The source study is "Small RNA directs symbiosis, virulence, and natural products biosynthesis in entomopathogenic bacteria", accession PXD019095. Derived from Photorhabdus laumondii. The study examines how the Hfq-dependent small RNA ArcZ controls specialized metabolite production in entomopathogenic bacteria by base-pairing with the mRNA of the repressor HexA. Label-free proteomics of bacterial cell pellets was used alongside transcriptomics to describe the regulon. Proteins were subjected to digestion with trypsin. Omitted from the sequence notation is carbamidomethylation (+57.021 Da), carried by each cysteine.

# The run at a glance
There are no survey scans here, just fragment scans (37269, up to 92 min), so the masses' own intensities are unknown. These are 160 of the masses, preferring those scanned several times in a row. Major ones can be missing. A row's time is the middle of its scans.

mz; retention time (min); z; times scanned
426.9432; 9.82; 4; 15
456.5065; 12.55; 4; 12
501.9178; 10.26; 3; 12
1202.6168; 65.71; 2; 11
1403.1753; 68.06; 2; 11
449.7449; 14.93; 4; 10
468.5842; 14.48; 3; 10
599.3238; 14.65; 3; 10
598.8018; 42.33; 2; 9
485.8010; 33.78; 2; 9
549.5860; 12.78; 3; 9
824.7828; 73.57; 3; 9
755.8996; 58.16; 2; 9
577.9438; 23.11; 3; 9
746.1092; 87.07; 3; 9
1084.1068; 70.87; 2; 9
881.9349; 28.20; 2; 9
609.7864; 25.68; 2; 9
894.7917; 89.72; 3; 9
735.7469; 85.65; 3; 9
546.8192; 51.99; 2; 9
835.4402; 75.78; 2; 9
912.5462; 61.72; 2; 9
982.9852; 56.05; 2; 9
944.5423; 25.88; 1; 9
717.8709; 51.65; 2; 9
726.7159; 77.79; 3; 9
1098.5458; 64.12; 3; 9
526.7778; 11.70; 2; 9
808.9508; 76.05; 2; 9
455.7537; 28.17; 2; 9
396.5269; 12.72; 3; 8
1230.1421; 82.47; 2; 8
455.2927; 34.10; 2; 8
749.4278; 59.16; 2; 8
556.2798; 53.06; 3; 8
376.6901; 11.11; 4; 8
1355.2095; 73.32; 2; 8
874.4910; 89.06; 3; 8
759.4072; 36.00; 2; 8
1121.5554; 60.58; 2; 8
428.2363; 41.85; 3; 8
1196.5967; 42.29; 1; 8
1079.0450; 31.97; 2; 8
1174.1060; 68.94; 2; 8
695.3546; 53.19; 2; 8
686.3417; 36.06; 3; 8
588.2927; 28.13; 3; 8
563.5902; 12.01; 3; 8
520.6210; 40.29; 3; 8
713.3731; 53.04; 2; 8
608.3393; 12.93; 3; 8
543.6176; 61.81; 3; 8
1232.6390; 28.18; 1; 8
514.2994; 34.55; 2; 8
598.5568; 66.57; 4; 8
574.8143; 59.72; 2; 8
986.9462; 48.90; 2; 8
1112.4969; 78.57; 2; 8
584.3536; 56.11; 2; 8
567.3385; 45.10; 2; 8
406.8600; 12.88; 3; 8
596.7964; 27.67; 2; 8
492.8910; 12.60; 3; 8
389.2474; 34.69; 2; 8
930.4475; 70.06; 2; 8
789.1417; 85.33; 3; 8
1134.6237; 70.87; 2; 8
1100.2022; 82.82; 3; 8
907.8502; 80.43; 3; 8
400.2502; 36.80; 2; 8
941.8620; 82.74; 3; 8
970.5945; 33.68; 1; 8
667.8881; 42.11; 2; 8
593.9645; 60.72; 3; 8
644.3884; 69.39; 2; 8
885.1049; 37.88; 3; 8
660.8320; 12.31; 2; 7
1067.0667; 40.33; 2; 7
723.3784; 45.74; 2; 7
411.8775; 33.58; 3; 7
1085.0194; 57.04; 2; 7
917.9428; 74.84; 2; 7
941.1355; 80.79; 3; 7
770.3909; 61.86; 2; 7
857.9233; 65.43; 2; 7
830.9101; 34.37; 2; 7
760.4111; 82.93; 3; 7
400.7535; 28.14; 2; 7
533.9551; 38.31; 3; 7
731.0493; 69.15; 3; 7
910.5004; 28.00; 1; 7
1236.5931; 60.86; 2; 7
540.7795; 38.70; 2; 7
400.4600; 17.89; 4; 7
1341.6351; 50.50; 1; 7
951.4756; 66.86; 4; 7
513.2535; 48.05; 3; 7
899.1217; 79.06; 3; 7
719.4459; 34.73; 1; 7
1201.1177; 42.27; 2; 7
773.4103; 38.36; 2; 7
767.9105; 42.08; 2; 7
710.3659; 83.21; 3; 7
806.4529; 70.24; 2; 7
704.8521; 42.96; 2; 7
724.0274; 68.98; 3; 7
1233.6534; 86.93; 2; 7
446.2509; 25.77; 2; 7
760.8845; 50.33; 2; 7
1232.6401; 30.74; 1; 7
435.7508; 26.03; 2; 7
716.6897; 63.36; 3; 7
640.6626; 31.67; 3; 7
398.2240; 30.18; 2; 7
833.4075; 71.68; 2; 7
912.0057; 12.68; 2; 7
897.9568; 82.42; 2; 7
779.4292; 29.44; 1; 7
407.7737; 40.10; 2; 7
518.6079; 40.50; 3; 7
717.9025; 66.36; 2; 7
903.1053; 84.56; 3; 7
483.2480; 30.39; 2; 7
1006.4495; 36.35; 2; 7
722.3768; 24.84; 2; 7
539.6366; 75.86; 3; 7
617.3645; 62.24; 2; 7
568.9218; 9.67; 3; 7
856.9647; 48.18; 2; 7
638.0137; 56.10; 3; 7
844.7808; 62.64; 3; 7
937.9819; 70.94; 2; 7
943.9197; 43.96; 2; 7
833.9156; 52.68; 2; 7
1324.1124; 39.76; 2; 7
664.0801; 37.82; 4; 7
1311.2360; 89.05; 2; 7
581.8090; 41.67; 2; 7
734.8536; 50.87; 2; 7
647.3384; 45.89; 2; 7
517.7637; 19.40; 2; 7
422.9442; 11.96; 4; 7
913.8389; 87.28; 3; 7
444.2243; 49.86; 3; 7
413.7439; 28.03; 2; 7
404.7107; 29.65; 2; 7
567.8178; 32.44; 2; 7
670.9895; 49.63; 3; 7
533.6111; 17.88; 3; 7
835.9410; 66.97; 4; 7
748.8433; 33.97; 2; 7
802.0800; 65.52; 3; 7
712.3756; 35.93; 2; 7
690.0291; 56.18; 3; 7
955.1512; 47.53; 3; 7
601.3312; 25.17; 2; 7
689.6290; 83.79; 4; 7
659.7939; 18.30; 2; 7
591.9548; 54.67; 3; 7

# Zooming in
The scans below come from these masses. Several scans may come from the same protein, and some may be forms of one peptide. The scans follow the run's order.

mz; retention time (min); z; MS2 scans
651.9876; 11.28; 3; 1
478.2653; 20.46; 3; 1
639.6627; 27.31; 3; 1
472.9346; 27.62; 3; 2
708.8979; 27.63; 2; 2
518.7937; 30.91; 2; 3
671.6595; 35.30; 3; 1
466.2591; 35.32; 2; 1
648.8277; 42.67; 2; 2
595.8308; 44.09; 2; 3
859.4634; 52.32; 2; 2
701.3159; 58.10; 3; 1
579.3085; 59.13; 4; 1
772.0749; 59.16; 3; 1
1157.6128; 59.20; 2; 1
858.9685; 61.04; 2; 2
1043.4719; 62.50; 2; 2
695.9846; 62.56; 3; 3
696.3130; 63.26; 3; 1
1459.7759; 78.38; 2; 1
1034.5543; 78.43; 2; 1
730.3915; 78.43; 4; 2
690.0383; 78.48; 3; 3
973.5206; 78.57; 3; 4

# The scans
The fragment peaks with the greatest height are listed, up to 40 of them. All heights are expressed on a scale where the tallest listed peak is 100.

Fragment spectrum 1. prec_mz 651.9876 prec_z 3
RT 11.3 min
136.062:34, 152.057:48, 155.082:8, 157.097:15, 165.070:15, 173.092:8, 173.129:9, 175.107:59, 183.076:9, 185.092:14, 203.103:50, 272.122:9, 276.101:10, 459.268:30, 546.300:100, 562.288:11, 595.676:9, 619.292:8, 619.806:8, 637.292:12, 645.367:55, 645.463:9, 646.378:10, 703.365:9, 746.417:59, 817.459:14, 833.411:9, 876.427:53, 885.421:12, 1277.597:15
Peptide: TTSTSAKSSGNDATVSGQVR
Conf.: 0.90
From: Glutathione hydrolase proenzyme (ggt, A0A6L9JMZ4)
Fragment assignments: 459.27 [y4], 546.30 [y5], 645.37 [y6], 746.42 [y7], 817.46 [y8], 1277.60 [y13], 703.37 [y14^2+], 876.43 [y18^2+], 203.10 [b2], 185.09 [b2-H2O], 272.12 [b3-H2O], 833.41 [b9-H2O], 175.11 [a2], 155.08 [int(AT-H2O)], 173.09 [int(AT)], 646.38 [y6 iso1]

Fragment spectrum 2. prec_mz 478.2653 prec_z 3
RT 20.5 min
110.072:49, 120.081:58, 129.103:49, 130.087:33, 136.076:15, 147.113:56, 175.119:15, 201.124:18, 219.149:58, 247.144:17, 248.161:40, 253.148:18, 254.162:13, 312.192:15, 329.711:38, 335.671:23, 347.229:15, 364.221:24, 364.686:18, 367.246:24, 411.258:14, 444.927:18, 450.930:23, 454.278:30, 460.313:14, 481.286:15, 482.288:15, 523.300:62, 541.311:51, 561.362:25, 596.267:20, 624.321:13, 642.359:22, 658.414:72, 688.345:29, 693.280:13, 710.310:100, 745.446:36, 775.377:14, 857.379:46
Peptide: RPLSSM[Oxidation]SPTLVTK
Conf.: 0.99
From: Glutathione hydrolase proenzyme (ggt, A0A6L9JMZ4)
Fragment assignments: 147.11 [y1], 248.16 [y2], 347.23 [y3], 460.31 [y4], 561.36 [y5], 658.41 [y6], 329.71 [y6^2+], 745.45 [y7], 254.16 [b2], 367.25 [b3], 454.28 [b4], 541.31 [b5], 688.35 [b6], 775.38 [b7], 129.10 [y1-H2O], 130.09 [y1-NH3], 364.22 [y7-H2O^2+], 175.12 [b3-H2O^2+], 523.30 [b5-H2O], 335.67 [b6-H2O^2+], 201.12 [int(LS)], 312.19 [int(PTL)], 411.26 [int(PTLV)]

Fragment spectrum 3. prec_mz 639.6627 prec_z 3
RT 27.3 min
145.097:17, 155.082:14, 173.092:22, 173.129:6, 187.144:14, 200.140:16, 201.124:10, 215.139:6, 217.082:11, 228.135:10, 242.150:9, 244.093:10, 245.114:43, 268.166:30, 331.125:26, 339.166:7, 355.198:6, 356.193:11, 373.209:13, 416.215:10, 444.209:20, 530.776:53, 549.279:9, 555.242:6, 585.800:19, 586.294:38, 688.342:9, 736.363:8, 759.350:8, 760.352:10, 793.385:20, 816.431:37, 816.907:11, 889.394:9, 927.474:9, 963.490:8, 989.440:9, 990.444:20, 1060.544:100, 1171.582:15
Peptide: ATLSENIQPGIGPHEKPE
Conf.: 0.90
From: Glutathione hydrolase proenzyme (ggt, A0A6L9JMZ4)
Fragment assignments: 245.11 [y2], 736.36 [y6], 793.39 [y7], 963.49 [y9], 1060.54 [y10], 530.78 [y10^2+], 173.09 [b2], 373.21 [b4], 1171.58 [y11-NH3], 585.80 [y11-H2O^2+], 586.29 [y11-NH3^2+], 155.08 [b2-H2O], 268.17 [b3-H2O], 355.20 [b4-H2O], 145.10 [a2], 173.13 [int(LS-CO)], 187.14 [int(TL-CO)], 200.14 [int(NI-CO)], 201.12 [int(LS)], 215.14 [int(TL)], 217.08 [int(SE)], 228.14 [int(NI)], 242.15 [int(IQ)], 244.09 [int(EN)], 331.13 [int(SEN)], 356.19 [int(NIQ)], 444.21 [int(LSEN)]

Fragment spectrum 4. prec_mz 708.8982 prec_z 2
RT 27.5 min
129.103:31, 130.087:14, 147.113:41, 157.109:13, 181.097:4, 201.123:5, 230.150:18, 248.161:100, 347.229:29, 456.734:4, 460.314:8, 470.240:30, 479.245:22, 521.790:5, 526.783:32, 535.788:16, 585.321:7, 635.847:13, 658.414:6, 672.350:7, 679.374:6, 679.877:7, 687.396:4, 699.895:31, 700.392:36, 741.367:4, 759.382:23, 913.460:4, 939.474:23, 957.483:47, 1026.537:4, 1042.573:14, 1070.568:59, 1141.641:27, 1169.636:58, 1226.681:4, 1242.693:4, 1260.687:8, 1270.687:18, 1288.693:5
Relative to scan 2, this peptide measures about 15.99 Da lighter. The peaks in common include that scan's y1, y2, y3, y4 and y6. Shifted by that mass: scan 2's b6 to 672.35, b7 to 759.38.
Peptide: RPLSSMSPTLVTK
Conf.: 0.99
From: Glutathione hydrolase proenzyme (ggt, A0A6L9JMZ4)
Fragment assignments: 147.11 [y1], 248.16 [y2], 347.23 [y3], 460.31 [y4], 658.41 [y6], 1260.69 [y12], 672.35 [b6], 759.38 [b7], 957.48 [b9], 479.25 [b9^2+], 1070.57 [b10], 535.79 [b10^2+], 1169.64 [b11], 585.32 [b11^2+], 1270.69 [b12], 635.85 [b12^2+], 129.10 [y1-H2O], 130.09 [y1-NH3], 230.15 [y2-H2O], 741.37 [b7-H2O], 939.47 [b9-H2O], 470.24 [b9-H2O^2+], 526.78 [b10-H2O^2+], 1042.57 [a10], 1141.64 [a11], 1242.69 [a12], 699.90 [p-H2O^2+], 700.39 [p-NH3^2+], 201.12 [int(LS)]

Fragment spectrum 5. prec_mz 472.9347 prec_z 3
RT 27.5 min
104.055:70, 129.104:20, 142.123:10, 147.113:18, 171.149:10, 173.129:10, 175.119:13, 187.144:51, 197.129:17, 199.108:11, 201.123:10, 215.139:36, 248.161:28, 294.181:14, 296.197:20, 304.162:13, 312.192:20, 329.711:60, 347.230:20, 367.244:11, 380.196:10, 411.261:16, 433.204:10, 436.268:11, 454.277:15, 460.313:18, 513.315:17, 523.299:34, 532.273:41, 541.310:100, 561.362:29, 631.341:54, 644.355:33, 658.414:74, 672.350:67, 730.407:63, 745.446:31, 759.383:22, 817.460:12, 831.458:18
The same neutral mass as scan 4, at another charge and at about the same time. Recurring here: that scan's b6, b7, y1, y2, y3, y4 and y6.
Peptide: RPLSSMSPTLVTK
Conf.: 0.99
From: Glutathione hydrolase proenzyme (ggt, A0A6L9JMZ4)
Fragment assignments: 147.11 [y1], 248.16 [y2], 347.23 [y3], 460.31 [y4], 561.36 [y5], 658.41 [y6], 329.71 [y6^2+], 745.45 [y7], 367.24 [b3], 454.28 [b4], 541.31 [b5], 672.35 [b6], 759.38 [b7], 380.20 [b7^2+], 129.10 [y1-H2O], 175.12 [b3-H2O^2+], 436.27 [b4-H2O], 523.30 [b5-H2O], 513.32 [a5], 644.36 [a6], 173.13 [int(LS-CO)], 199.11 [int(PT)], 201.12 [int(LS)], 294.18 [int(PTL-H2O)], 312.19 [int(PTL)], 411.26 [int(PTLV)], 104.06 [immonium M]
Probable second peptide in the scan: LTVVVEER, charge 2, m/z 472.78; its peaks: 215.14 [b2], 304.16 [y2], 433.20 [y3], 532.27 [y4], 631.34 [y5], 730.41 [y6], 831.46 [y7]

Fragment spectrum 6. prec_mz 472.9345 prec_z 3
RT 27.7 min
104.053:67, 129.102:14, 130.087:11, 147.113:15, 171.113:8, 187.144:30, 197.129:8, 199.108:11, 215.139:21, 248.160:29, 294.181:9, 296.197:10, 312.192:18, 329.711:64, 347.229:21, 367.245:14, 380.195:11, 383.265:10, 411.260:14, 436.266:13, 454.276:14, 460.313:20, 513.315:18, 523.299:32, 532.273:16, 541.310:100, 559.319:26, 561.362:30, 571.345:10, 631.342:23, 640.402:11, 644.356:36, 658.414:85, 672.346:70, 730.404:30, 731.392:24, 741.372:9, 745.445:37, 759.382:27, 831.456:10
The same neutral mass as scan 4, in a different charge state and at about the same time. Recurring here: that scan's b6, b7, y1, y2, y3, y4 and y6.
Peptide: RPLSSMSPTLVTK
Conf.: 0.99
From: Glutathione hydrolase proenzyme (ggt, A0A6L9JMZ4)
Fragment assignments: 147.11 [y1], 248.16 [y2], 347.23 [y3], 460.31 [y4], 561.36 [y5], 658.41 [y6], 329.71 [y6^2+], 745.45 [y7], 367.25 [b3], 454.28 [b4], 541.31 [b5], 672.35 [b6], 759.38 [b7], 380.20 [b7^2+], 129.10 [y1-H2O], 130.09 [y1-NH3], 640.40 [y6-H2O], 436.27 [b4-H2O], 523.30 [b5-H2O], 741.37 [b7-H2O], 513.32 [a5], 644.36 [a6], 731.39 [a7], 171.11 [int(PT-CO)], 199.11 [int(PT)], 294.18 [int(PTL-H2O)], 312.19 [int(PTL)], 411.26 [int(PTLV)], 104.05 [immonium M]
Probable second peptide in the scan: LTVVVEER, charge 2, m/z 472.78; its peaks: 215.14 [b2], 532.27 [y4], 631.34 [y5], 730.40 [y6], 831.46 [y7]

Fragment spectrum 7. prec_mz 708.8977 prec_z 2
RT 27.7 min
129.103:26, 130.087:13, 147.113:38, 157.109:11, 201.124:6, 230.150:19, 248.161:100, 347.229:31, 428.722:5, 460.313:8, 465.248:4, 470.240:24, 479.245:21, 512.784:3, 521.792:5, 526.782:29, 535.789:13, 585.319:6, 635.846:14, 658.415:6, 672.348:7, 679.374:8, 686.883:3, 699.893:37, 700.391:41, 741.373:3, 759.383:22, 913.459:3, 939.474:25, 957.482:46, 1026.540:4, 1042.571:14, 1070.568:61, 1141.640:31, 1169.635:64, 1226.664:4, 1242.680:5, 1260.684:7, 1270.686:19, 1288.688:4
Same neutral mass as scan 6, in a different charge state and at about the same time. Recurring here: scan 6's b6, b7, y1, y2, y3, y4 and y6.
Peptide: RPLSSMSPTLVTK
Conf.: 0.99
From: Glutathione hydrolase proenzyme (ggt, A0A6L9JMZ4)
Fragment assignments: 147.11 [y1], 248.16 [y2], 347.23 [y3], 460.31 [y4], 658.42 [y6], 1260.68 [y12], 672.35 [b6], 759.38 [b7], 428.72 [b8^2+], 957.48 [b9], 479.25 [b9^2+], 1070.57 [b10], 535.79 [b10^2+], 1169.64 [b11], 585.32 [b11^2+], 1270.69 [b12], 635.85 [b12^2+], 129.10 [y1-H2O], 130.09 [y1-NH3], 230.15 [y2-H2O], 1242.68 [y12-H2O], 741.37 [b7-H2O], 939.47 [b9-H2O], 470.24 [b9-H2O^2+], 526.78 [b10-H2O^2+], 1042.57 [a10], 1141.64 [a11], 699.89 [p-H2O^2+], 700.39 [p-NH3^2+], 201.12 [int(LS)]

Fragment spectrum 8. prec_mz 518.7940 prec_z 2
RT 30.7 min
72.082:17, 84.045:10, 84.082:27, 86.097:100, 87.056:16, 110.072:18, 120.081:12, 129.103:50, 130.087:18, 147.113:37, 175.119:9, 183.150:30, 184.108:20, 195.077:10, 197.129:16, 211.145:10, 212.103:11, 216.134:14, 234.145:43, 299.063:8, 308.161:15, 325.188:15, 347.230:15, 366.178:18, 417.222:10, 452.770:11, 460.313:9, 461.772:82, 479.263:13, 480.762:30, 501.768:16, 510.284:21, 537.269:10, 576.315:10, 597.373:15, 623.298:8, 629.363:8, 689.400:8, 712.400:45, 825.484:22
Peptide: NPIDHLLSK
Conf.: 0.99
From: Glutathione hydrolase proenzyme (ggt, A0A6L9JMZ4)
Fragment assignments: 147.11 [y1], 234.15 [y2], 347.23 [y3], 460.31 [y4], 597.37 [y5], 712.40 [y6], 825.48 [y7], 461.77 [y8^2+], 212.10 [b2], 325.19 [b3], 129.10 [y1-H2O], 130.09 [y1-NH3], 216.13 [y2-H2O], 452.77 [y8-H2O^2+], 195.08 [b2-NH3], 308.16 [b3-NH3], 87.06 [a1], 184.11 [a2], 510.28 [p-NH3^2+], 183.15 [int(PI-CO)], 211.15 [int(PI)], 366.18 [int(IDH)], 479.26 [int(IDHL)], 576.32 [int(PIDHL)], 689.40 [int(PIDHLL)], 84.08 [immonium K-NH3], 86.10 [immonium L/I], 110.07 [immonium H]

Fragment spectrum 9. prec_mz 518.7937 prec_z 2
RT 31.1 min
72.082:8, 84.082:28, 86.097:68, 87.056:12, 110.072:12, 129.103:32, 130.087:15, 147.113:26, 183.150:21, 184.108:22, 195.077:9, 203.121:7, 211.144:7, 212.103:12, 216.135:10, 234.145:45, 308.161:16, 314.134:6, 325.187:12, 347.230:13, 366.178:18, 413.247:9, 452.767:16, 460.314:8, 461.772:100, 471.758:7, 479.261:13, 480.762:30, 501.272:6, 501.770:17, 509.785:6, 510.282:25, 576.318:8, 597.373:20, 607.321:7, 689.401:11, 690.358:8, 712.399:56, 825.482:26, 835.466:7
The same precursor as scan 8 and at about the same time. The peaks in common include that scan's y1, y2, y3, y4, y5, y6, y7 and y8^2+.
Peptide: NPIDHLLSK
Conf.: 0.99
From: Glutathione hydrolase proenzyme (ggt, A0A6L9JMZ4)
Fragment assignments: 147.11 [y1], 234.15 [y2], 347.23 [y3], 460.31 [y4], 597.37 [y5], 712.40 [y6], 825.48 [y7], 413.25 [y7^2+], 461.77 [y8^2+], 212.10 [b2], 325.19 [b3], 690.36 [b6], 129.10 [y1-H2O], 130.09 [y1-NH3], 216.14 [y2-H2O], 452.77 [y8-H2O^2+], 195.08 [b2-NH3], 308.16 [b3-NH3], 87.06 [a1], 184.11 [a2], 509.79 [p-H2O^2+], 510.28 [p-NH3^2+], 183.15 [int(PI-CO)], 211.14 [int(PI)], 366.18 [int(IDH)], 479.26 [int(IDHL)], 576.32 [int(PIDHL)], 689.40 [int(PIDHLL)], 84.08 [immonium K-NH3], 86.10 [immonium L/I], 110.07 [immonium H]

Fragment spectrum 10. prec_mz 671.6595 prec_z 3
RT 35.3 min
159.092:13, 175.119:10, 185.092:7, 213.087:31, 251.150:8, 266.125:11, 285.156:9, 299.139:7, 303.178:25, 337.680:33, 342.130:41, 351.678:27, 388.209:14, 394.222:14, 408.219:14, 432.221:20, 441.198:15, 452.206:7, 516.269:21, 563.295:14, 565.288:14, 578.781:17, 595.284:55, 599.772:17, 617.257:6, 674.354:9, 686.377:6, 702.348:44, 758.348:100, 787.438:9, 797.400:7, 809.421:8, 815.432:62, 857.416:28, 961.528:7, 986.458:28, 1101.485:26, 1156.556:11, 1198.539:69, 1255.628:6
Peptide: IHHQWLPDEVYYEQR
Conf.: 0.99
From: Glutathione hydrolase proenzyme (ggt, A0A6L9JMZ4)
Fragment assignments: 175.12 [y1], 303.18 [y2], 432.22 [y3], 595.28 [y4], 758.35 [y5], 857.42 [y6], 986.46 [y7], 1101.49 [y8], 1198.54 [y9], 599.77 [y9^2+], 251.15 [b2], 388.21 [b3], 516.27 [b4], 702.35 [b5], 351.68 [b5^2+], 815.43 [b6], 408.22 [b6^2+], 1156.56 [b9], 578.78 [b9^2+], 1255.63 [b10], 674.35 [a5], 787.44 [a6], 185.09 [int(PD-CO)], 213.09 [int(PD)], 266.13 [int(HQ)], 342.13 [int(PDE)], 441.20 [int(PDEV)], 452.21 [int(HQW)], 565.29 [int(HQWL)], 159.09 [immonium W]

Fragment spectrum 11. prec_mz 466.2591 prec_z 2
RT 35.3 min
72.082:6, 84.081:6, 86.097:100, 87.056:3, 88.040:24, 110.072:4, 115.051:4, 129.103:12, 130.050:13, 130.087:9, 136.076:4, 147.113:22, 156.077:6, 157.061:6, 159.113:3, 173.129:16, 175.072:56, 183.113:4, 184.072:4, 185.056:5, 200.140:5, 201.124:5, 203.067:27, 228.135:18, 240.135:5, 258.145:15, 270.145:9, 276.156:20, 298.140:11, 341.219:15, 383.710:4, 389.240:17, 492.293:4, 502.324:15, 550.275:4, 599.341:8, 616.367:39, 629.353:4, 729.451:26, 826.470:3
Peptide: DSLNLLEK
Conf.: 0.99
From: Glutathione hydrolase proenzyme (ggt, A0A6L9JMZ4)
Fragment assignments: 147.11 [y1], 276.16 [y2], 389.24 [y3], 502.32 [y4], 616.37 [y5], 729.45 [y6], 203.07 [b2], 129.10 [y1-H2O], 130.09 [y1-NH3], 258.15 [y2-H2O], 599.34 [y5-NH3], 185.06 [b2-H2O], 298.14 [b3-H2O], 88.04 [a1], 175.07 [a2], 173.13 [int(SL-CO)], 183.11 [int(SL-H2O)], 200.14 [int(LN-CO)], 201.12 [int(SL)], 228.14 [int(LN)], 341.22 [int(LNL)], 84.08 [immonium K-NH3], 86.10 [immonium L/I], 87.06 [immonium N]

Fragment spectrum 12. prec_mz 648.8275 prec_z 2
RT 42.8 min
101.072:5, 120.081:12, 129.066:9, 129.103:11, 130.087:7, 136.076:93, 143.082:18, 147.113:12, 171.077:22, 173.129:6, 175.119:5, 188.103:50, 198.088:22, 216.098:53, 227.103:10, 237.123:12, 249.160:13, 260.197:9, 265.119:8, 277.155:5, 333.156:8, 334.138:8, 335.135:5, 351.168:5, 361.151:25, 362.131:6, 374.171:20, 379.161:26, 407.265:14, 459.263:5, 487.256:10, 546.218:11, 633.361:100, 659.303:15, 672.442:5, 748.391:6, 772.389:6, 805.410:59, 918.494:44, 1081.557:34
Peptide: NTYLGDPEFIK
Conf.: 0.99
From: Glutathione hydrolase proenzyme (ggt, A0A6L9JMZ4)
Fragment assignments: 147.11 [y1], 260.20 [y2], 407.27 [y3], 633.36 [y5], 748.39 [y6], 805.41 [y7], 918.49 [y8], 1081.56 [y9], 216.10 [b2], 379.16 [b3], 129.10 [y1-H2O], 130.09 [y1-NH3], 198.09 [b2-H2O], 361.15 [b3-H2O], 362.13 [b3-NH3], 188.10 [a2], 351.17 [a3], 227.10 [int(PE)], 237.12 [int(TY-CO)], 249.16 [int(YL-CO)], 265.12 [int(TY)], 277.16 [int(YL)], 374.17 [int(PEF)], 487.26 [int(PEFI)], 120.08 [immonium F], 136.08 [immonium Y]

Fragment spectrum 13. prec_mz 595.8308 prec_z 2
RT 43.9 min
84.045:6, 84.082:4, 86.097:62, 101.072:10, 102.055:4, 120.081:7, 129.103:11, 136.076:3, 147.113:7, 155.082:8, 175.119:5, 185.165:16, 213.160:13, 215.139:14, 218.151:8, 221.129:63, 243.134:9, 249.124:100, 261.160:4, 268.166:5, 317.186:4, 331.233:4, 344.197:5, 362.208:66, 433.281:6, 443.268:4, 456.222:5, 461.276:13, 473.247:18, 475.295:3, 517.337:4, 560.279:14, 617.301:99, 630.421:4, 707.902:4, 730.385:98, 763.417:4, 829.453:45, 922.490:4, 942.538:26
Peptide: TFLVLGSPGGSR
Conf.: 0.99
From: Glutathione hydrolase proenzyme (ggt, A0A6L9JMZ4)
Fragment assignments: 175.12 [y1], 473.25 [y5], 560.28 [y6], 617.30 [y7], 730.39 [y8], 829.45 [y9], 942.54 [y10], 249.12 [b2], 362.21 [b3], 461.28 [b4], 456.22 [y5-NH3], 344.20 [b3-H2O], 443.27 [b4-H2O], 221.13 [a2], 433.28 [a4], 155.08 [int(PG)], 185.17 [int(LV-CO)], 213.16 [int(LV)], 261.16 [int(FL)], 86.10 [immonium L/I], 120.08 [immonium F]

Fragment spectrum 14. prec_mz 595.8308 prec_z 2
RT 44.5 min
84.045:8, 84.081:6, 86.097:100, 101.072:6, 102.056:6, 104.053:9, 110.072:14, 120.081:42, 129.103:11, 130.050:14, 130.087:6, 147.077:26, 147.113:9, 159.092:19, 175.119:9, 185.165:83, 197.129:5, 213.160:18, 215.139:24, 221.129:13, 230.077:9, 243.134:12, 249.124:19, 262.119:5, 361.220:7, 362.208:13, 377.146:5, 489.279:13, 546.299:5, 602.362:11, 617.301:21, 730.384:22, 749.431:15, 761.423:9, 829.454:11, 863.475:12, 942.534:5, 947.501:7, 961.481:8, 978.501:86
The same precursor as scan 13. Shared peaks include scan 13's b2, b3, y1, y7, y8, y9 and y10.
Peptide: TFLVLGSPGGSR
Conf.: 0.90
From: Glutathione hydrolase proenzyme (ggt, A0A6L9JMZ4)
Fragment assignments: 175.12 [y1], 617.30 [y7], 730.38 [y8], 829.45 [y9], 942.53 [y10], 249.12 [b2], 362.21 [b3], 221.13 [a2], 86.10 [immonium L/I], 120.08 [immonium F]

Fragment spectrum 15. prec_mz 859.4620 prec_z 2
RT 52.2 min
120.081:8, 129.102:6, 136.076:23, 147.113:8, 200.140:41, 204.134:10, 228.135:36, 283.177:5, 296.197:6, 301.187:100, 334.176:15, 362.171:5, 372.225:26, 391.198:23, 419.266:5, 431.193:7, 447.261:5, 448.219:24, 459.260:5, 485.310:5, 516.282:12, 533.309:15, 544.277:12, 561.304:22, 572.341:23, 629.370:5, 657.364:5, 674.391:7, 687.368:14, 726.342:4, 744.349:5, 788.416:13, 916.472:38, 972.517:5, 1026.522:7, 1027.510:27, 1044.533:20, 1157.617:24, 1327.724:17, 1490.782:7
Peptide: NLYGLIQGATN[Deamidated]SIAPGK
Conf.: 0.99
From: Glutathione hydrolase proenzyme (ggt, A0A6L9JMZ4)
Fragment assignments: 147.11 [y1], 204.13 [y2], 301.19 [y3], 372.23 [y4], 485.31 [y5], 572.34 [y6], 687.37 [y7], 788.42 [y8], 916.47 [y10], 1044.53 [y11], 1157.62 [y12], 1327.72 [y14], 1490.78 [y15], 228.14 [b2], 391.20 [b3], 448.22 [b4], 561.30 [b5], 674.39 [b6], 129.10 [y1-H2O], 283.18 [y3-H2O], 1026.52 [y11-H2O], 1027.51 [y11-NH3], 431.19 [b4-NH3], 544.28 [b5-NH3], 657.36 [b6-NH3], 200.14 [a2], 533.31 [a5], 334.18 [int(LYG)], 447.26 [int(LYGL)], 136.08 [immonium Y]

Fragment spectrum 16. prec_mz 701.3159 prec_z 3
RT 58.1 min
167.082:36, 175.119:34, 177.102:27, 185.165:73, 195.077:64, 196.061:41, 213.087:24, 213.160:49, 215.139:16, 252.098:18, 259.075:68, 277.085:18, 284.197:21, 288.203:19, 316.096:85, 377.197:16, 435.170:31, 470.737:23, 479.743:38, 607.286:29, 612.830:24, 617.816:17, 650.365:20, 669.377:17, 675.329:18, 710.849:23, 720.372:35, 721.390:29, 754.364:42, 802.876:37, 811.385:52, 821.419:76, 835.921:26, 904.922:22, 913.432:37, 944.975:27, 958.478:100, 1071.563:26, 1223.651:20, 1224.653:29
Peptide: EM[Oxidation]GFNSADYIHTLTEAMR
Conf.: 0.99
From: Glutathione hydrolase proenzyme (ggt, A0A6L9JMZ4)
Fragment assignments: 175.12 [y1], 377.20 [y3], 607.29 [y5], 720.37 [y6], 821.42 [y7], 958.48 [y8], 479.74 [y8^2+], 1071.56 [y9], 617.82 [y10^2+], 675.33 [y11^2+], 710.85 [y12^2+], 754.36 [y13^2+], 811.39 [y14^2+], 913.43 [y16^2+], 277.09 [b2], 470.74 [y8-H2O^2+], 802.88 [y14-NH3^2+], 904.92 [y16-NH3^2+], 213.09 [b2-CH4SO], 259.08 [b2-H2O], 316.10 [b3-H2O], 215.14 [int(TL)]

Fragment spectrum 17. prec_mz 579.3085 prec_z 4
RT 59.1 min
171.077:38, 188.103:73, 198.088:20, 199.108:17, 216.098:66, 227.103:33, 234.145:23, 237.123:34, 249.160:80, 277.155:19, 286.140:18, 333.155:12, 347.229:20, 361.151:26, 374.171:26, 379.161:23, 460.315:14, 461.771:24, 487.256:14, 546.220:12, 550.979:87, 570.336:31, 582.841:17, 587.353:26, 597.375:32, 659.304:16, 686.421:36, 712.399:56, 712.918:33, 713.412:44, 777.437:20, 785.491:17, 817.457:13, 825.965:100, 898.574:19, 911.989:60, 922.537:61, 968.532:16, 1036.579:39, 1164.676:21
Against scan 12, the neutral mass is about 1017.56 Da heavier. Shared peaks include that scan's b2 and b3. Shifted by that mass: that scan's y1 to 1164.68 (y10 here).
Peptide: NTYLGDPEFIKNPIDHLLSK
Conf.: 0.99
From: Glutathione hydrolase proenzyme (ggt, A0A6L9JMZ4)
Fragment assignments: 234.15 [y2], 347.23 [y3], 460.32 [y4], 597.38 [y5], 712.40 [y6], 922.54 [y8], 461.77 [y8^2+], 1036.58 [y9], 1164.68 [y10], 582.84 [y10^2+], 712.92 [y12^2+], 777.44 [y13^2+], 825.97 [y14^2+], 550.98 [y14^3+], 911.99 [y16^2+], 968.53 [y17^2+], 216.10 [b2], 379.16 [b3], 817.46 [y14-NH3^2+], 198.09 [b2-H2O], 361.15 [b3-H2O], 188.10 [a2], 199.11 [int(PE-CO)], 227.10 [int(PE)], 249.16 [int(YL-CO)], 277.16 [int(YL)], 286.14 [int(LGD)], 374.17 [int(PEF)], 487.26 [int(PEFI)], 713.41 [y12^2+ iso1]
Probable second peptide in the scan: QMLVVGELLR, charge 2, m/z 579.34; its peaks: 587.35 [y5], 686.42 [y6], 785.49 [y7], 898.57 [y8]

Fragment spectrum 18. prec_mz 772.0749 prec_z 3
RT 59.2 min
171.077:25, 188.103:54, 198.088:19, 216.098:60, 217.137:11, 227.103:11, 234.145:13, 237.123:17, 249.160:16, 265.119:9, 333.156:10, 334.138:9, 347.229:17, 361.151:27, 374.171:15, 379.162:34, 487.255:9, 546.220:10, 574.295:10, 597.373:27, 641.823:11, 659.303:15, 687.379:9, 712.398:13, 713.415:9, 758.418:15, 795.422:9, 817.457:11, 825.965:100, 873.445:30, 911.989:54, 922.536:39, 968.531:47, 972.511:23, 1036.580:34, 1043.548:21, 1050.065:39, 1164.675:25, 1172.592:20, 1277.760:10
The same neutral mass as scan 17, at another charge and at about the same time. The peaks in common include that scan's y5, y6, y8, y9, y10, y14^2+, y16^2+ and y17^2+.
Peptide: NTYLGDPEFIKNPIDHLLSK
Conf.: 0.99
From: Glutathione hydrolase proenzyme (ggt, A0A6L9JMZ4)
Fragment assignments: 234.15 [y2], 347.23 [y3], 597.37 [y5], 712.40 [y6], 922.54 [y8], 1036.58 [y9], 1164.68 [y10], 1277.76 [y11], 825.97 [y14^2+], 911.99 [y16^2+], 968.53 [y17^2+], 1050.07 [y18^2+], 216.10 [b2], 379.16 [b3], 817.46 [y14-NH3^2+], 198.09 [b2-H2O], 361.15 [b3-H2O], 188.10 [a2], 227.10 [int(PE)], 237.12 [int(TY-CO)], 265.12 [int(TY)], 374.17 [int(PEF)], 487.26 [int(PEFI)]
Probable second peptide in the scan: MLQEAVDALLDNGR, charge 2, m/z 772.89; its peaks: 574.30 [y5], 687.38 [y6], 758.42 [y7], 873.45 [y8], 972.51 [y9], 1043.55 [y10], 1172.59 [y11]

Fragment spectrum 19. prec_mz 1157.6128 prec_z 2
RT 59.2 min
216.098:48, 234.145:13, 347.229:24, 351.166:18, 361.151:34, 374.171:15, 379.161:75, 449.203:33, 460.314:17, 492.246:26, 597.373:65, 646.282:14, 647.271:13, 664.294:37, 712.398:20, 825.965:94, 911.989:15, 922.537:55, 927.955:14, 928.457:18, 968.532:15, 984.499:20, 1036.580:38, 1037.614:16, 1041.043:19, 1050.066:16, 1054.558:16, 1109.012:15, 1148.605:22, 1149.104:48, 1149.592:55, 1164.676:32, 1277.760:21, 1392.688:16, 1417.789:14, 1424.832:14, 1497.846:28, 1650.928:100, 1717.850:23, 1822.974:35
Same neutral mass as scan 17, at another charge and at about the same time. The peaks in common include scan 17's y5, y6, y8, y9, y10, y14^2+, y16^2+ and y17^2+.
Peptide: NTYLGDPEFIKNPIDHLLSK
Conf.: 0.99
From: Glutathione hydrolase proenzyme (ggt, A0A6L9JMZ4)
Fragment assignments: 234.15 [y2], 347.23 [y3], 460.31 [y4], 597.37 [y5], 712.40 [y6], 922.54 [y8], 1036.58 [y9], 1164.68 [y10], 1277.76 [y11], 1424.83 [y12], 1650.93 [y14], 825.97 [y14^2+], 1822.97 [y16], 911.99 [y16^2+], 968.53 [y17^2+], 1050.07 [y18^2+], 216.10 [b2], 379.16 [b3], 492.25 [b4], 664.29 [b6], 1392.69 [b12], 1717.85 [b15], 927.96 [b16^2+], 984.50 [b17^2+], 1041.04 [b18^2+], 361.15 [b3-H2O], 646.28 [b6-H2O], 647.27 [b6-NH3], 351.17 [a3], 1148.61 [p-H2O^2+], 1149.10 [p-NH3^2+], 374.17 [int(PEF)], 449.20 [int(YLGD)], 928.46 [b16^2+ iso1], 1149.59 [p-NH3^2+ iso1]

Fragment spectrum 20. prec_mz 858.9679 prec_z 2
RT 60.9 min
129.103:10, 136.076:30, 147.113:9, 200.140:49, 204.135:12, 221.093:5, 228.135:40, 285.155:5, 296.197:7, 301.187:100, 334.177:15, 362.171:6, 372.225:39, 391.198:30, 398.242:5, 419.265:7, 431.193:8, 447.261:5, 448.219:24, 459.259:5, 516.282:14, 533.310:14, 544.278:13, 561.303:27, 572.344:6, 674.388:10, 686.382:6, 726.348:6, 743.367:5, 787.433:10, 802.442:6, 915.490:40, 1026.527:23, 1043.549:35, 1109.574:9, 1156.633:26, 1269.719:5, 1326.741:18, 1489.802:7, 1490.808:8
Relative to scan 15, the neutral mass is about 0.99 Da lighter. Recurring here: that scan's b4, b5, b6, y1, y2, y3, y4 and y6. Shifted by that mass: scan 15's y7 to 686.38, y8 to 787.43, y10 to 915.49, y11 to 1043.55, y12 to 1156.63.
Peptide: NLYGLIQGATNSIAPGK
Conf.: 0.99
From: Glutathione hydrolase proenzyme (ggt, A0A6L9JMZ4)
Fragment assignments: 147.11 [y1], 204.14 [y2], 301.19 [y3], 372.23 [y4], 572.34 [y6], 686.38 [y7], 787.43 [y8], 915.49 [y10], 1043.55 [y11], 1156.63 [y12], 1269.72 [y13], 1326.74 [y14], 1489.80 [y15], 228.14 [b2], 391.20 [b3], 448.22 [b4], 561.30 [b5], 674.39 [b6], 802.44 [b7], 129.10 [y1-H2O], 1026.53 [y11-NH3], 431.19 [b4-NH3], 544.28 [b5-NH3], 200.14 [a2], 533.31 [a5], 221.09 [int(YG)], 334.18 [int(LYG)], 447.26 [int(LYGL)], 136.08 [immonium Y], 1490.81 [y15 iso1]

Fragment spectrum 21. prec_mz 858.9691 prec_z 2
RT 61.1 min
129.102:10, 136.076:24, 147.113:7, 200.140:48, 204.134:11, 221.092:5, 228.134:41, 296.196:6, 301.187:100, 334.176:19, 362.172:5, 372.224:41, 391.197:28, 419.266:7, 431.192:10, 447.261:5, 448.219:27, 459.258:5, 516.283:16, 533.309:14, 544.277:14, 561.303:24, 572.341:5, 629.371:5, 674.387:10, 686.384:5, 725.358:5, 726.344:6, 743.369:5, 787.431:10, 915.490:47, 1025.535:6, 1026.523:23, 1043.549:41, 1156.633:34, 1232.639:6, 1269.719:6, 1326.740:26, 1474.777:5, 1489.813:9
The same precursor as scan 20 and at about the same time. Shared peaks include scan 20's y7, y8, y10, y11, y12, y13, y14 and y15.
Peptide: NLYGLIQGATNSIAPGK
Conf.: 0.99
From: Glutathione hydrolase proenzyme (ggt, A0A6L9JMZ4)
Fragment assignments: 147.11 [y1], 204.13 [y2], 301.19 [y3], 372.22 [y4], 572.34 [y6], 686.38 [y7], 787.43 [y8], 915.49 [y10], 1043.55 [y11], 1156.63 [y12], 1269.72 [y13], 1326.74 [y14], 1489.81 [y15], 228.13 [b2], 391.20 [b3], 448.22 [b4], 561.30 [b5], 674.39 [b6], 1232.64 [b12], 129.10 [y1-H2O], 1025.54 [y11-H2O], 1026.52 [y11-NH3], 431.19 [b4-NH3], 544.28 [b5-NH3], 200.14 [a2], 533.31 [a5], 221.09 [int(YG)], 334.18 [int(LYG)], 447.26 [int(LYGL)], 136.08 [immonium Y]

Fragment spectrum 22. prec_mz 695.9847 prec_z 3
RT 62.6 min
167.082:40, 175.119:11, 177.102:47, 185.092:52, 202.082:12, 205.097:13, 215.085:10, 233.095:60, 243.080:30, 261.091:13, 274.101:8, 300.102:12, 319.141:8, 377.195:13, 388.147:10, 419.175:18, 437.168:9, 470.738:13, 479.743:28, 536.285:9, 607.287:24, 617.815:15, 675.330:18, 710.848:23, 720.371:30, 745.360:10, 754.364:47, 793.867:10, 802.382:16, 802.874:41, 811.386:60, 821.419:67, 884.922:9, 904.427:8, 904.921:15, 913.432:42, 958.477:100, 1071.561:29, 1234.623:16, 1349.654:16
Relative to scan 16, the neutral mass is about 15.99 Da lighter. Recurring here: that scan's y8^2+, y9, y10^2+, y11^2+, y12^2+, y13^2+, y14^2+ and y16^2+. Moved by the same mass: scan 16's b2 to 261.09.
Peptide: EMGFNSADYIHTLTEAMR
Conf.: 0.99
From: Glutathione hydrolase proenzyme (ggt, A0A6L9JMZ4)
Fragment assignments: 175.12 [y1], 377.20 [y3], 607.29 [y5], 720.37 [y6], 821.42 [y7], 958.48 [y8], 479.74 [y8^2+], 1071.56 [y9], 536.29 [y9^2+], 1234.62 [y10], 617.82 [y10^2+], 1349.65 [y11], 675.33 [y11^2+], 710.85 [y12^2+], 754.36 [y13^2+], 811.39 [y14^2+], 884.92 [y15^2+], 913.43 [y16^2+], 261.09 [b2], 470.74 [y8-H2O^2+], 745.36 [y13-H2O^2+], 802.38 [y14-H2O^2+], 802.87 [y14-NH3^2+], 904.43 [y16-H2O^2+], 904.92 [y16-NH3^2+], 243.08 [b2-H2O], 300.10 [b3-H2O], 233.10 [a2], 177.10 [int(GF-CO)], 202.08 [int(NS)], 205.10 [int(GF)], 274.10 [int(SAD)], 319.14 [int(GFN)], 388.15 [int(NSAD)], 437.17 [int(SADY)]

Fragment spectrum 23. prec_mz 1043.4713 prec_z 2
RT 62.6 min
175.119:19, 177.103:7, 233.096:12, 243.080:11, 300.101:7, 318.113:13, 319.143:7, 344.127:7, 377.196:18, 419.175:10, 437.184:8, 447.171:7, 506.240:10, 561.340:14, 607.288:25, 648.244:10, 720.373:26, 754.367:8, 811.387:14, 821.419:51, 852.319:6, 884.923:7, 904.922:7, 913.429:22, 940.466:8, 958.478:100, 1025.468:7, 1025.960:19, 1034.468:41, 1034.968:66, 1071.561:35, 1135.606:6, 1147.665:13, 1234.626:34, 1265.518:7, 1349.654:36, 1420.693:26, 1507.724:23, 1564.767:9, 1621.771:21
The same neutral mass as scan 22, at another charge and at about the same time. Recurring here: scan 22's y8, y9, y10, y11, y13^2+, y14^2+, y15^2+ and y16^2+.
Peptide: EMGFNSADYIHTLTEAMR
Conf.: 0.99
From: Glutathione hydrolase proenzyme (ggt, A0A6L9JMZ4)
Fragment assignments: 175.12 [y1], 377.20 [y3], 506.24 [y4], 607.29 [y5], 720.37 [y6], 821.42 [y7], 958.48 [y8], 1071.56 [y9], 1234.63 [y10], 1349.65 [y11], 1420.69 [y12], 1507.72 [y13], 754.37 [y13^2+], 1621.77 [y14], 811.39 [y14^2+], 884.92 [y15^2+], 913.43 [y16^2+], 318.11 [b3], 852.32 [b8], 1265.52 [b11], 940.47 [y8-H2O], 904.92 [y16-NH3^2+], 243.08 [b2-H2O], 300.10 [b3-H2O], 447.17 [b4-H2O], 648.24 [b6-H2O], 233.10 [a2], 1034.47 [p-H2O^2+], 1034.97 [p-NH3^2+], 319.14 [int(GFN)]

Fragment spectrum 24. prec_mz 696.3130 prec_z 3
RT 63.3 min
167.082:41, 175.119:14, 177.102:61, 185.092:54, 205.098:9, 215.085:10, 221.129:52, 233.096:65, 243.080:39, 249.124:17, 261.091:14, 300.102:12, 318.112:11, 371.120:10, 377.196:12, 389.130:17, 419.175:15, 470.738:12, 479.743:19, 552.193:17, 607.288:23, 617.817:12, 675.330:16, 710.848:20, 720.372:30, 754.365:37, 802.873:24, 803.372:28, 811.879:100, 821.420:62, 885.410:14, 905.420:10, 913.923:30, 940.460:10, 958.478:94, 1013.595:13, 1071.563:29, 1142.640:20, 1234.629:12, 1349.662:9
Peptide: EMGFN[Deamidated]SADYIHTLTEAMR
Conf.: 0.40
Next best: anything else (0.60)
From: Glutathione hydrolase proenzyme (ggt, A0A6L9JMZ4), if the peptide is right
Fragment assignments: 175.12 [y1], 377.20 [y3], 607.29 [y5], 720.37 [y6], 821.42 [y7], 958.48 [y8], 479.74 [y8^2+], 1071.56 [y9], 1234.63 [y10], 617.82 [y10^2+], 1349.66 [y11], 675.33 [y11^2+], 710.85 [y12^2+], 754.37 [y13^2+], 811.88 [y14^2+], 885.41 [y15^2+], 913.92 [y16^2+], 261.09 [b2], 318.11 [b3], 940.46 [y8-H2O], 470.74 [y8-H2O^2+], 802.87 [y14-H2O^2+], 803.37 [y14-NH3^2+], 243.08 [b2-H2O], 300.10 [b3-H2O], 233.10 [a2], 177.10 [int(GF-CO)], 205.10 [int(GF)], 389.13 [int(N[Deamidated]SAD)]

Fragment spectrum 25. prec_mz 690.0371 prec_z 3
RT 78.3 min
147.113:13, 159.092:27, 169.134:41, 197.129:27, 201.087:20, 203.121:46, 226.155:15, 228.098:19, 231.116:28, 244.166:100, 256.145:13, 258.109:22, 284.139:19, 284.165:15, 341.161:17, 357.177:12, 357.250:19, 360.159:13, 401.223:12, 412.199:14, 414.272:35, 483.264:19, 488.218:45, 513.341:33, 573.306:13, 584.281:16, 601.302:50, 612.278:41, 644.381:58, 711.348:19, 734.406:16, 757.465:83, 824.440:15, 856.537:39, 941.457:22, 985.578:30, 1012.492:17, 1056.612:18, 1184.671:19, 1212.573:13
Peptide: MVEQIPWGAAEVIMVGLPK
Conf.: 0.99
From: Glutathione hydrolase proenzyme (ggt, A0A6L9JMZ4)
Fragment assignments: 147.11 [y1], 244.17 [y2], 357.25 [y3], 414.27 [y4], 513.34 [y5], 644.38 [y6], 757.47 [y7], 856.54 [y8], 985.58 [y9], 1056.61 [y10], 1184.67 [y12], 734.41 [y14^2+], 231.12 [b2], 360.16 [b3], 488.22 [b4], 601.30 [b5], 941.46 [b8], 1012.49 [b9], 1212.57 [b11], 226.16 [y2-H2O], 584.28 [b5-NH3], 203.12 [a2], 573.31 [a5], 201.09 [int(AE)], 256.15 [int(PW-CO)], 258.11 [int(EQ)], 284.14 [int(PW)], 341.16 [int(PWG)], 357.18 [int(VEQ)], 401.22 [int(IMVG)], 412.20 [int(PWGA)], 612.28 [int(PWGAAE)], 159.09 [immonium W]

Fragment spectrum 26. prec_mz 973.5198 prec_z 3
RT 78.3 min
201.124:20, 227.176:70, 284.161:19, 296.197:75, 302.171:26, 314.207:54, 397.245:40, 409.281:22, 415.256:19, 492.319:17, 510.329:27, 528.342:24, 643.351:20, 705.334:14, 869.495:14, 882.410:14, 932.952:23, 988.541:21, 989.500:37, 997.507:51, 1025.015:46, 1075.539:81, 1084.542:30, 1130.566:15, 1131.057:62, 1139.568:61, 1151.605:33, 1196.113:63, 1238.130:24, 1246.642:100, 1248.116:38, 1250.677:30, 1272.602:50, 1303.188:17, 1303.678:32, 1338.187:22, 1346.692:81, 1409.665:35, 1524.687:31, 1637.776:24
Peptide: IISITLQTALNIIDHGMSPQEAVNSPR
Conf.: 0.99
From: Glutathione hydrolase proenzyme (ggt, A0A6L9JMZ4)
Fragment assignments: 643.35 [y6], 997.51 [y9], 1084.54 [y10], 1272.60 [y12], 1409.67 [y13], 705.33 [y13^2+], 1524.69 [y14], 1637.78 [y15], 932.95 [y17^2+], 989.50 [y18^2+], 1025.02 [y19^2+], 1075.54 [y20^2+], 1139.57 [y21^2+], 1196.11 [y22^2+], 1246.64 [y23^2+], 1303.19 [y24^2+], 1346.69 [y25^2+], 227.18 [b2], 314.21 [b3], 528.34 [b5], 1130.57 [y21-H2O^2+], 1131.06 [y21-NH3^2+], 1238.13 [y23-NH3^2+], 1338.19 [y25-NH3^2+], 296.20 [b3-H2O], 409.28 [b4-H2O], 510.33 [b5-H2O], 201.12 [int(IS)], 284.16 [int(SIT-H2O)], 302.17 [int(SIT)], 415.26 [int(ISIT)], 1303.68 [y24^2+ iso1]

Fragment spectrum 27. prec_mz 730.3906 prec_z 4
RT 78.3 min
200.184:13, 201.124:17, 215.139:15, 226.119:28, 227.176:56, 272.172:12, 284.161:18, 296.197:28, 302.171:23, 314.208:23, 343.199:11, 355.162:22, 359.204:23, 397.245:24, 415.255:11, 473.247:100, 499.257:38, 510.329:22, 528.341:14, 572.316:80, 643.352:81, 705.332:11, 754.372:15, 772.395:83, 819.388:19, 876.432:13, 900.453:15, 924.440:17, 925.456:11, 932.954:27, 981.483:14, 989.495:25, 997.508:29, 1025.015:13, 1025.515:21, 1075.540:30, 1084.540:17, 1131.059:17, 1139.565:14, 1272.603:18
Same neutral mass as scan 26, at another charge and at about the same time. Recurring here: that scan's y10, y12, y13^2+, y17^2+, y18^2+, y19^2+, y20^2+ and y21^2+.
Peptide: IISITLQTALNIIDHGMSPQEAVNSPR
Conf.: 0.98
From: Glutathione hydrolase proenzyme (ggt, A0A6L9JMZ4)
Fragment assignments: 272.17 [y2], 359.20 [y3], 473.25 [y4], 572.32 [y5], 643.35 [y6], 772.40 [y7], 900.45 [y8], 997.51 [y9], 499.26 [y9^2+], 1084.54 [y10], 1272.60 [y12], 705.33 [y13^2+], 819.39 [y15^2+], 932.95 [y17^2+], 989.50 [y18^2+], 1025.02 [y19^2+], 1075.54 [y20^2+], 1139.57 [y21^2+], 227.18 [b2], 314.21 [b3], 528.34 [b5], 924.44 [y17-NH3^2+], 1131.06 [y21-NH3^2+], 296.20 [b3-H2O], 510.33 [b5-H2O], 201.12 [int(IS)], 215.14 [int(IT)], 226.12 [int(PQ)], 284.16 [int(SIT-H2O)], 302.17 [int(SIT)], 343.20 [int(TLQ)], 355.16 [int(PQE)], 415.26 [int(ISIT)], 1025.52 [y19^2+ iso1]

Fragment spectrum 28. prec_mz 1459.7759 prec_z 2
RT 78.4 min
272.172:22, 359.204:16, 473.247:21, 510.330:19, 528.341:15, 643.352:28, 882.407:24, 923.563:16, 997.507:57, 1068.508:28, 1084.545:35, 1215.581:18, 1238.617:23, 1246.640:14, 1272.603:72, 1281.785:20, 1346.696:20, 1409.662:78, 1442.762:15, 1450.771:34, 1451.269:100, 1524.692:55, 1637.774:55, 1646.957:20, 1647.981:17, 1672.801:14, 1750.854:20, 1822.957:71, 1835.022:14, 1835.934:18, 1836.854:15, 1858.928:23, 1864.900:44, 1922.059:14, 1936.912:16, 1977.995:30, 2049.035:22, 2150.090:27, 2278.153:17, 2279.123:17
The same neutral mass as scan 26, in a different charge state and at about the same time. Recurring here: that scan's y9, y10, y12, y13, y14, y15, y23^2+ and y25^2+.
Peptide: IISITLQTALNIIDHGMSPQEAVNSPR
Conf.: 0.99
From: Glutathione hydrolase proenzyme (ggt, A0A6L9JMZ4)
Fragment assignments: 272.17 [y2], 359.20 [y3], 473.25 [y4], 643.35 [y6], 997.51 [y9], 1084.55 [y10], 1215.58 [y11], 1272.60 [y12], 1409.66 [y13], 1524.69 [y14], 1637.77 [y15], 1750.85 [y16], 1864.90 [y17], 1978.00 [y18], 2049.04 [y19], 2150.09 [y20], 2278.15 [y21], 1246.64 [y23^2+], 1346.70 [y25^2+], 528.34 [b5], 1281.79 [b12], 1646.96 [b15], 1835.02 [b17], 1922.06 [b18], 510.33 [b5-H2O], 923.56 [b9-H2O], 1450.77 [p-H2O^2+], 1451.27 [p-NH3^2+], 1647.98 [b15 iso1], 2279.12 [y21 iso1]

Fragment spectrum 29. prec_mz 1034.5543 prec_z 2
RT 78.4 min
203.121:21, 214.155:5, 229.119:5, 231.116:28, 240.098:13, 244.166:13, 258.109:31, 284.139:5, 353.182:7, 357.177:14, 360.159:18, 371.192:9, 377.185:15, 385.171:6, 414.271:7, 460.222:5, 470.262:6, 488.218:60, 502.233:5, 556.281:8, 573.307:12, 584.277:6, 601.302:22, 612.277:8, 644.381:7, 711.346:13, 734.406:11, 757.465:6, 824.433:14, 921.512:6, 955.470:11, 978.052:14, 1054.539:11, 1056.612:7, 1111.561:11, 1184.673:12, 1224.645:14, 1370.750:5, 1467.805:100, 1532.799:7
Same neutral mass as scan 25, at another charge and at about the same time. The peaks in common include scan 25's b5, y2, y4, y6, y7, y10, y12 and y14^2+.
Peptide: MVEQIPWGAAEVIMVGLPK
Conf.: 0.99
From: Glutathione hydrolase proenzyme (ggt, A0A6L9JMZ4)
Fragment assignments: 244.17 [y2], 414.27 [y4], 644.38 [y6], 757.47 [y7], 1056.61 [y10], 1184.67 [y12], 1370.75 [y13], 1467.81 [y14], 734.41 [y14^2+], 231.12 [b2], 360.16 [b3], 488.22 [b4], 601.30 [b5], 584.28 [b5-NH3], 203.12 [a2], 460.22 [a4], 573.31 [a5], 229.12 [int(VE)], 240.10 [int(EQ-H2O)], 258.11 [int(EQ)], 284.14 [int(PW)], 353.18 [int(EQI-H2O)], 357.18 [int(VEQ)], 371.19 [int(EQI)], 470.26 [int(VEQI)], 612.28 [int(PWGAAE)]

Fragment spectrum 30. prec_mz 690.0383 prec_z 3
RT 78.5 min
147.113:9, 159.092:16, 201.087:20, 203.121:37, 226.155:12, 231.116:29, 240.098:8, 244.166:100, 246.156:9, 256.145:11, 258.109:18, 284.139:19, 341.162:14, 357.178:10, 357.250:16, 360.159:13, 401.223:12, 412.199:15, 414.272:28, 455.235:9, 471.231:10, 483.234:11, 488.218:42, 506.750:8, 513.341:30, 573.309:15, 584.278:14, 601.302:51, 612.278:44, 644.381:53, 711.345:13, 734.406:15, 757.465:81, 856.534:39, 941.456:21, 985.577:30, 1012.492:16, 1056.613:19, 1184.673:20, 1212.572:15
The same neutral mass as scan 29, in a different charge state and at about the same time. The peaks in common include scan 29's b5, y2, y4, y6, y7, y10, y12 and y14^2+.
Peptide: MVEQIPWGAAEVIMVGLPK
Conf.: 0.99
From: Glutathione hydrolase proenzyme (ggt, A0A6L9JMZ4)
Fragment assignments: 147.11 [y1], 244.17 [y2], 357.25 [y3], 414.27 [y4], 513.34 [y5], 644.38 [y6], 757.47 [y7], 856.53 [y8], 985.58 [y9], 1056.61 [y10], 1184.67 [y12], 734.41 [y14^2+], 231.12 [b2], 360.16 [b3], 488.22 [b4], 601.30 [b5], 941.46 [b8], 1012.49 [b9], 1212.57 [b11], 226.16 [y2-H2O], 584.28 [b5-NH3], 203.12 [a2], 573.31 [a5], 201.09 [int(AE)], 240.10 [int(EQ-H2O)], 256.15 [int(PW-CO)], 258.11 [int(EQ)], 284.14 [int(PW)], 341.16 [int(PWG)], 357.18 [int(VEQ)], 401.22 [int(IMVG)], 412.20 [int(PWGA)], 483.23 [int(PWGAA)], 612.28 [int(PWGAAE)], 159.09 [immonium W]

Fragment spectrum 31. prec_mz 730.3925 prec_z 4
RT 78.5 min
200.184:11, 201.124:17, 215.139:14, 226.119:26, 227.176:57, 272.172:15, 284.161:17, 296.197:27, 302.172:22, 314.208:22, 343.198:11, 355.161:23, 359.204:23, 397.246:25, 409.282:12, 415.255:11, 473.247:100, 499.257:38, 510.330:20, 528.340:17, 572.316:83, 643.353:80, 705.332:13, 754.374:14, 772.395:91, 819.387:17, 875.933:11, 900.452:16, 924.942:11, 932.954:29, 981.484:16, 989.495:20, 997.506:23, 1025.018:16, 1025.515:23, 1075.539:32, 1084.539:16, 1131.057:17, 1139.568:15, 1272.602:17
The same neutral mass as scan 26, at another charge and at about the same time. Shared peaks include scan 26's y10, y12, y13^2+, y17^2+, y18^2+, y19^2+, y20^2+ and y21^2+.
Peptide: IISITLQTALNIIDHGMSPQEAVNSPR
Conf.: 0.99
From: Glutathione hydrolase proenzyme (ggt, A0A6L9JMZ4)
Fragment assignments: 272.17 [y2], 359.20 [y3], 473.25 [y4], 572.32 [y5], 643.35 [y6], 772.40 [y7], 900.45 [y8], 997.51 [y9], 499.26 [y9^2+], 1084.54 [y10], 1272.60 [y12], 705.33 [y13^2+], 819.39 [y15^2+], 875.93 [y16^2+], 932.95 [y17^2+], 989.50 [y18^2+], 1025.02 [y19^2+], 1075.54 [y20^2+], 1139.57 [y21^2+], 227.18 [b2], 314.21 [b3], 528.34 [b5], 1131.06 [y21-NH3^2+], 296.20 [b3-H2O], 409.28 [b4-H2O], 510.33 [b5-H2O], 201.12 [int(IS)], 215.14 [int(IT)], 226.12 [int(PQ)], 284.16 [int(SIT-H2O)], 302.17 [int(SIT)], 343.20 [int(TLQ)], 355.16 [int(PQE)], 415.26 [int(ISIT)], 1025.52 [y19^2+ iso1]

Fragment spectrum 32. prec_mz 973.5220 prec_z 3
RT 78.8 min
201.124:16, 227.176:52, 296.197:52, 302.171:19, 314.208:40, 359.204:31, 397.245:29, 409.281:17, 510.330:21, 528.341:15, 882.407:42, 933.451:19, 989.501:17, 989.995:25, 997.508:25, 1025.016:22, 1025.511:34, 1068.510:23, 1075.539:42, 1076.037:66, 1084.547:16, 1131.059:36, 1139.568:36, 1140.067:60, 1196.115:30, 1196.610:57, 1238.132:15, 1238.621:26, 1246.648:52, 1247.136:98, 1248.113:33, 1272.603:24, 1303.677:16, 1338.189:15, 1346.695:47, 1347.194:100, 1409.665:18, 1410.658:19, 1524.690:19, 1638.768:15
The same neutral mass as scan 31, at another charge and at about the same time. The peaks in common include scan 31's y3, y9, y10, y12, y18^2+, y19^2+, y20^2+ and y21^2+.
Peptide: IISITLQTALNIIDHGMSPQEAVNSPR
Conf.: 0.99
From: Glutathione hydrolase proenzyme (ggt, A0A6L9JMZ4)
Fragment assignments: 359.20 [y3], 997.51 [y9], 1084.55 [y10], 1272.60 [y12], 1409.67 [y13], 1524.69 [y14], 989.50 [y18^2+], 1025.02 [y19^2+], 1075.54 [y20^2+], 1139.57 [y21^2+], 1196.12 [y22^2+], 1346.70 [y25^2+], 227.18 [b2], 314.21 [b3], 528.34 [b5], 1131.06 [y21-NH3^2+], 1238.13 [y23-NH3^2+], 1338.19 [y25-NH3^2+], 296.20 [b3-H2O], 409.28 [b4-H2O], 510.33 [b5-H2O], 201.12 [int(IS)], 302.17 [int(SIT)], 990.00 [y18^2+ iso1], 1025.51 [y19^2+ iso1], 1076.04 [y20^2+ iso1], 1140.07 [y21^2+ iso1], 1196.61 [y22^2+ iso1], 1238.62 [y23-NH3^2+ iso1], 1347.19 [y25^2+ iso1], 1410.66 [y13 iso1]

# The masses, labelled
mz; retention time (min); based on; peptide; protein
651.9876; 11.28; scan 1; TTSTSAKSSGNDATVSGQVR; ggt
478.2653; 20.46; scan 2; RPLSSM[Oxidation]SPTLVTK; ggt
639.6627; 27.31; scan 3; ATLSENIQPGIGPHEKPE; ggt
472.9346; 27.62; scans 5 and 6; RPLSSMSPTLVTK; ggt
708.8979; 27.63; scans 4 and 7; RPLSSMSPTLVTK; ggt
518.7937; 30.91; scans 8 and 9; NPIDHLLSK; ggt
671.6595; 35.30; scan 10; IHHQWLPDEVYYEQR; ggt
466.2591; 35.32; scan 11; DSLNLLEK; ggt
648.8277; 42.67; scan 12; NTYLGDPEFIK; ggt
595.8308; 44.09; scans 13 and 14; TFLVLGSPGGSR; ggt
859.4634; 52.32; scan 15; NLYGLIQGATN[Deamidated]SIAPGK; ggt
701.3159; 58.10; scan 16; EM[Oxidation]GFNSADYIHTLTEAMR; ggt
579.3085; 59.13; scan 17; NTYLGDPEFIKNPIDHLLSK; ggt
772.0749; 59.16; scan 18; NTYLGDPEFIKNPIDHLLSK; ggt
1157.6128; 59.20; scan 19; NTYLGDPEFIKNPIDHLLSK; ggt
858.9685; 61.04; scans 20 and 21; NLYGLIQGATNSIAPGK; ggt
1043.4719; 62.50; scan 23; EMGFNSADYIHTLTEAMR; ggt
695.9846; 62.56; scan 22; EMGFNSADYIHTLTEAMR; ggt
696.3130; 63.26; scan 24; EMGFN[Deamidated]SADYIHTLTEAMR (only a guess); ggt, if the peptide is right
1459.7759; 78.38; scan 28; IISITLQTALNIIDHGMSPQEAVNSPR; ggt
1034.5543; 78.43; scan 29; MVEQIPWGAAEVIMVGLPK; ggt
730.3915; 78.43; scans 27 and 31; IISITLQTALNIIDHGMSPQEAVNSPR; ggt
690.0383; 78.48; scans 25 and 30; MVEQIPWGAAEVIMVGLPK; ggt
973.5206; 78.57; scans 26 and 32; IISITLQTALNIIDHGMSPQEAVNSPR; ggt

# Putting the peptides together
- Scans 1, 2, 3, 4, 5, 6, 7, 8, 9, 10, 11, 12, 13, 14, 15, 16, 17, 18, 19, 20, 21, 22, 23, 25, 26, 27, 28, 29, 30, 31 and 32: 13 peptides of Glutathione hydrolase proenzyme (ggt, A0A6L9JMZ4). These scans cover residues 298-315, 322-341, 356-373, 425-454, 458-511, 516-523 and 528-566 of its 586 residues. Scan 24 may belong here too.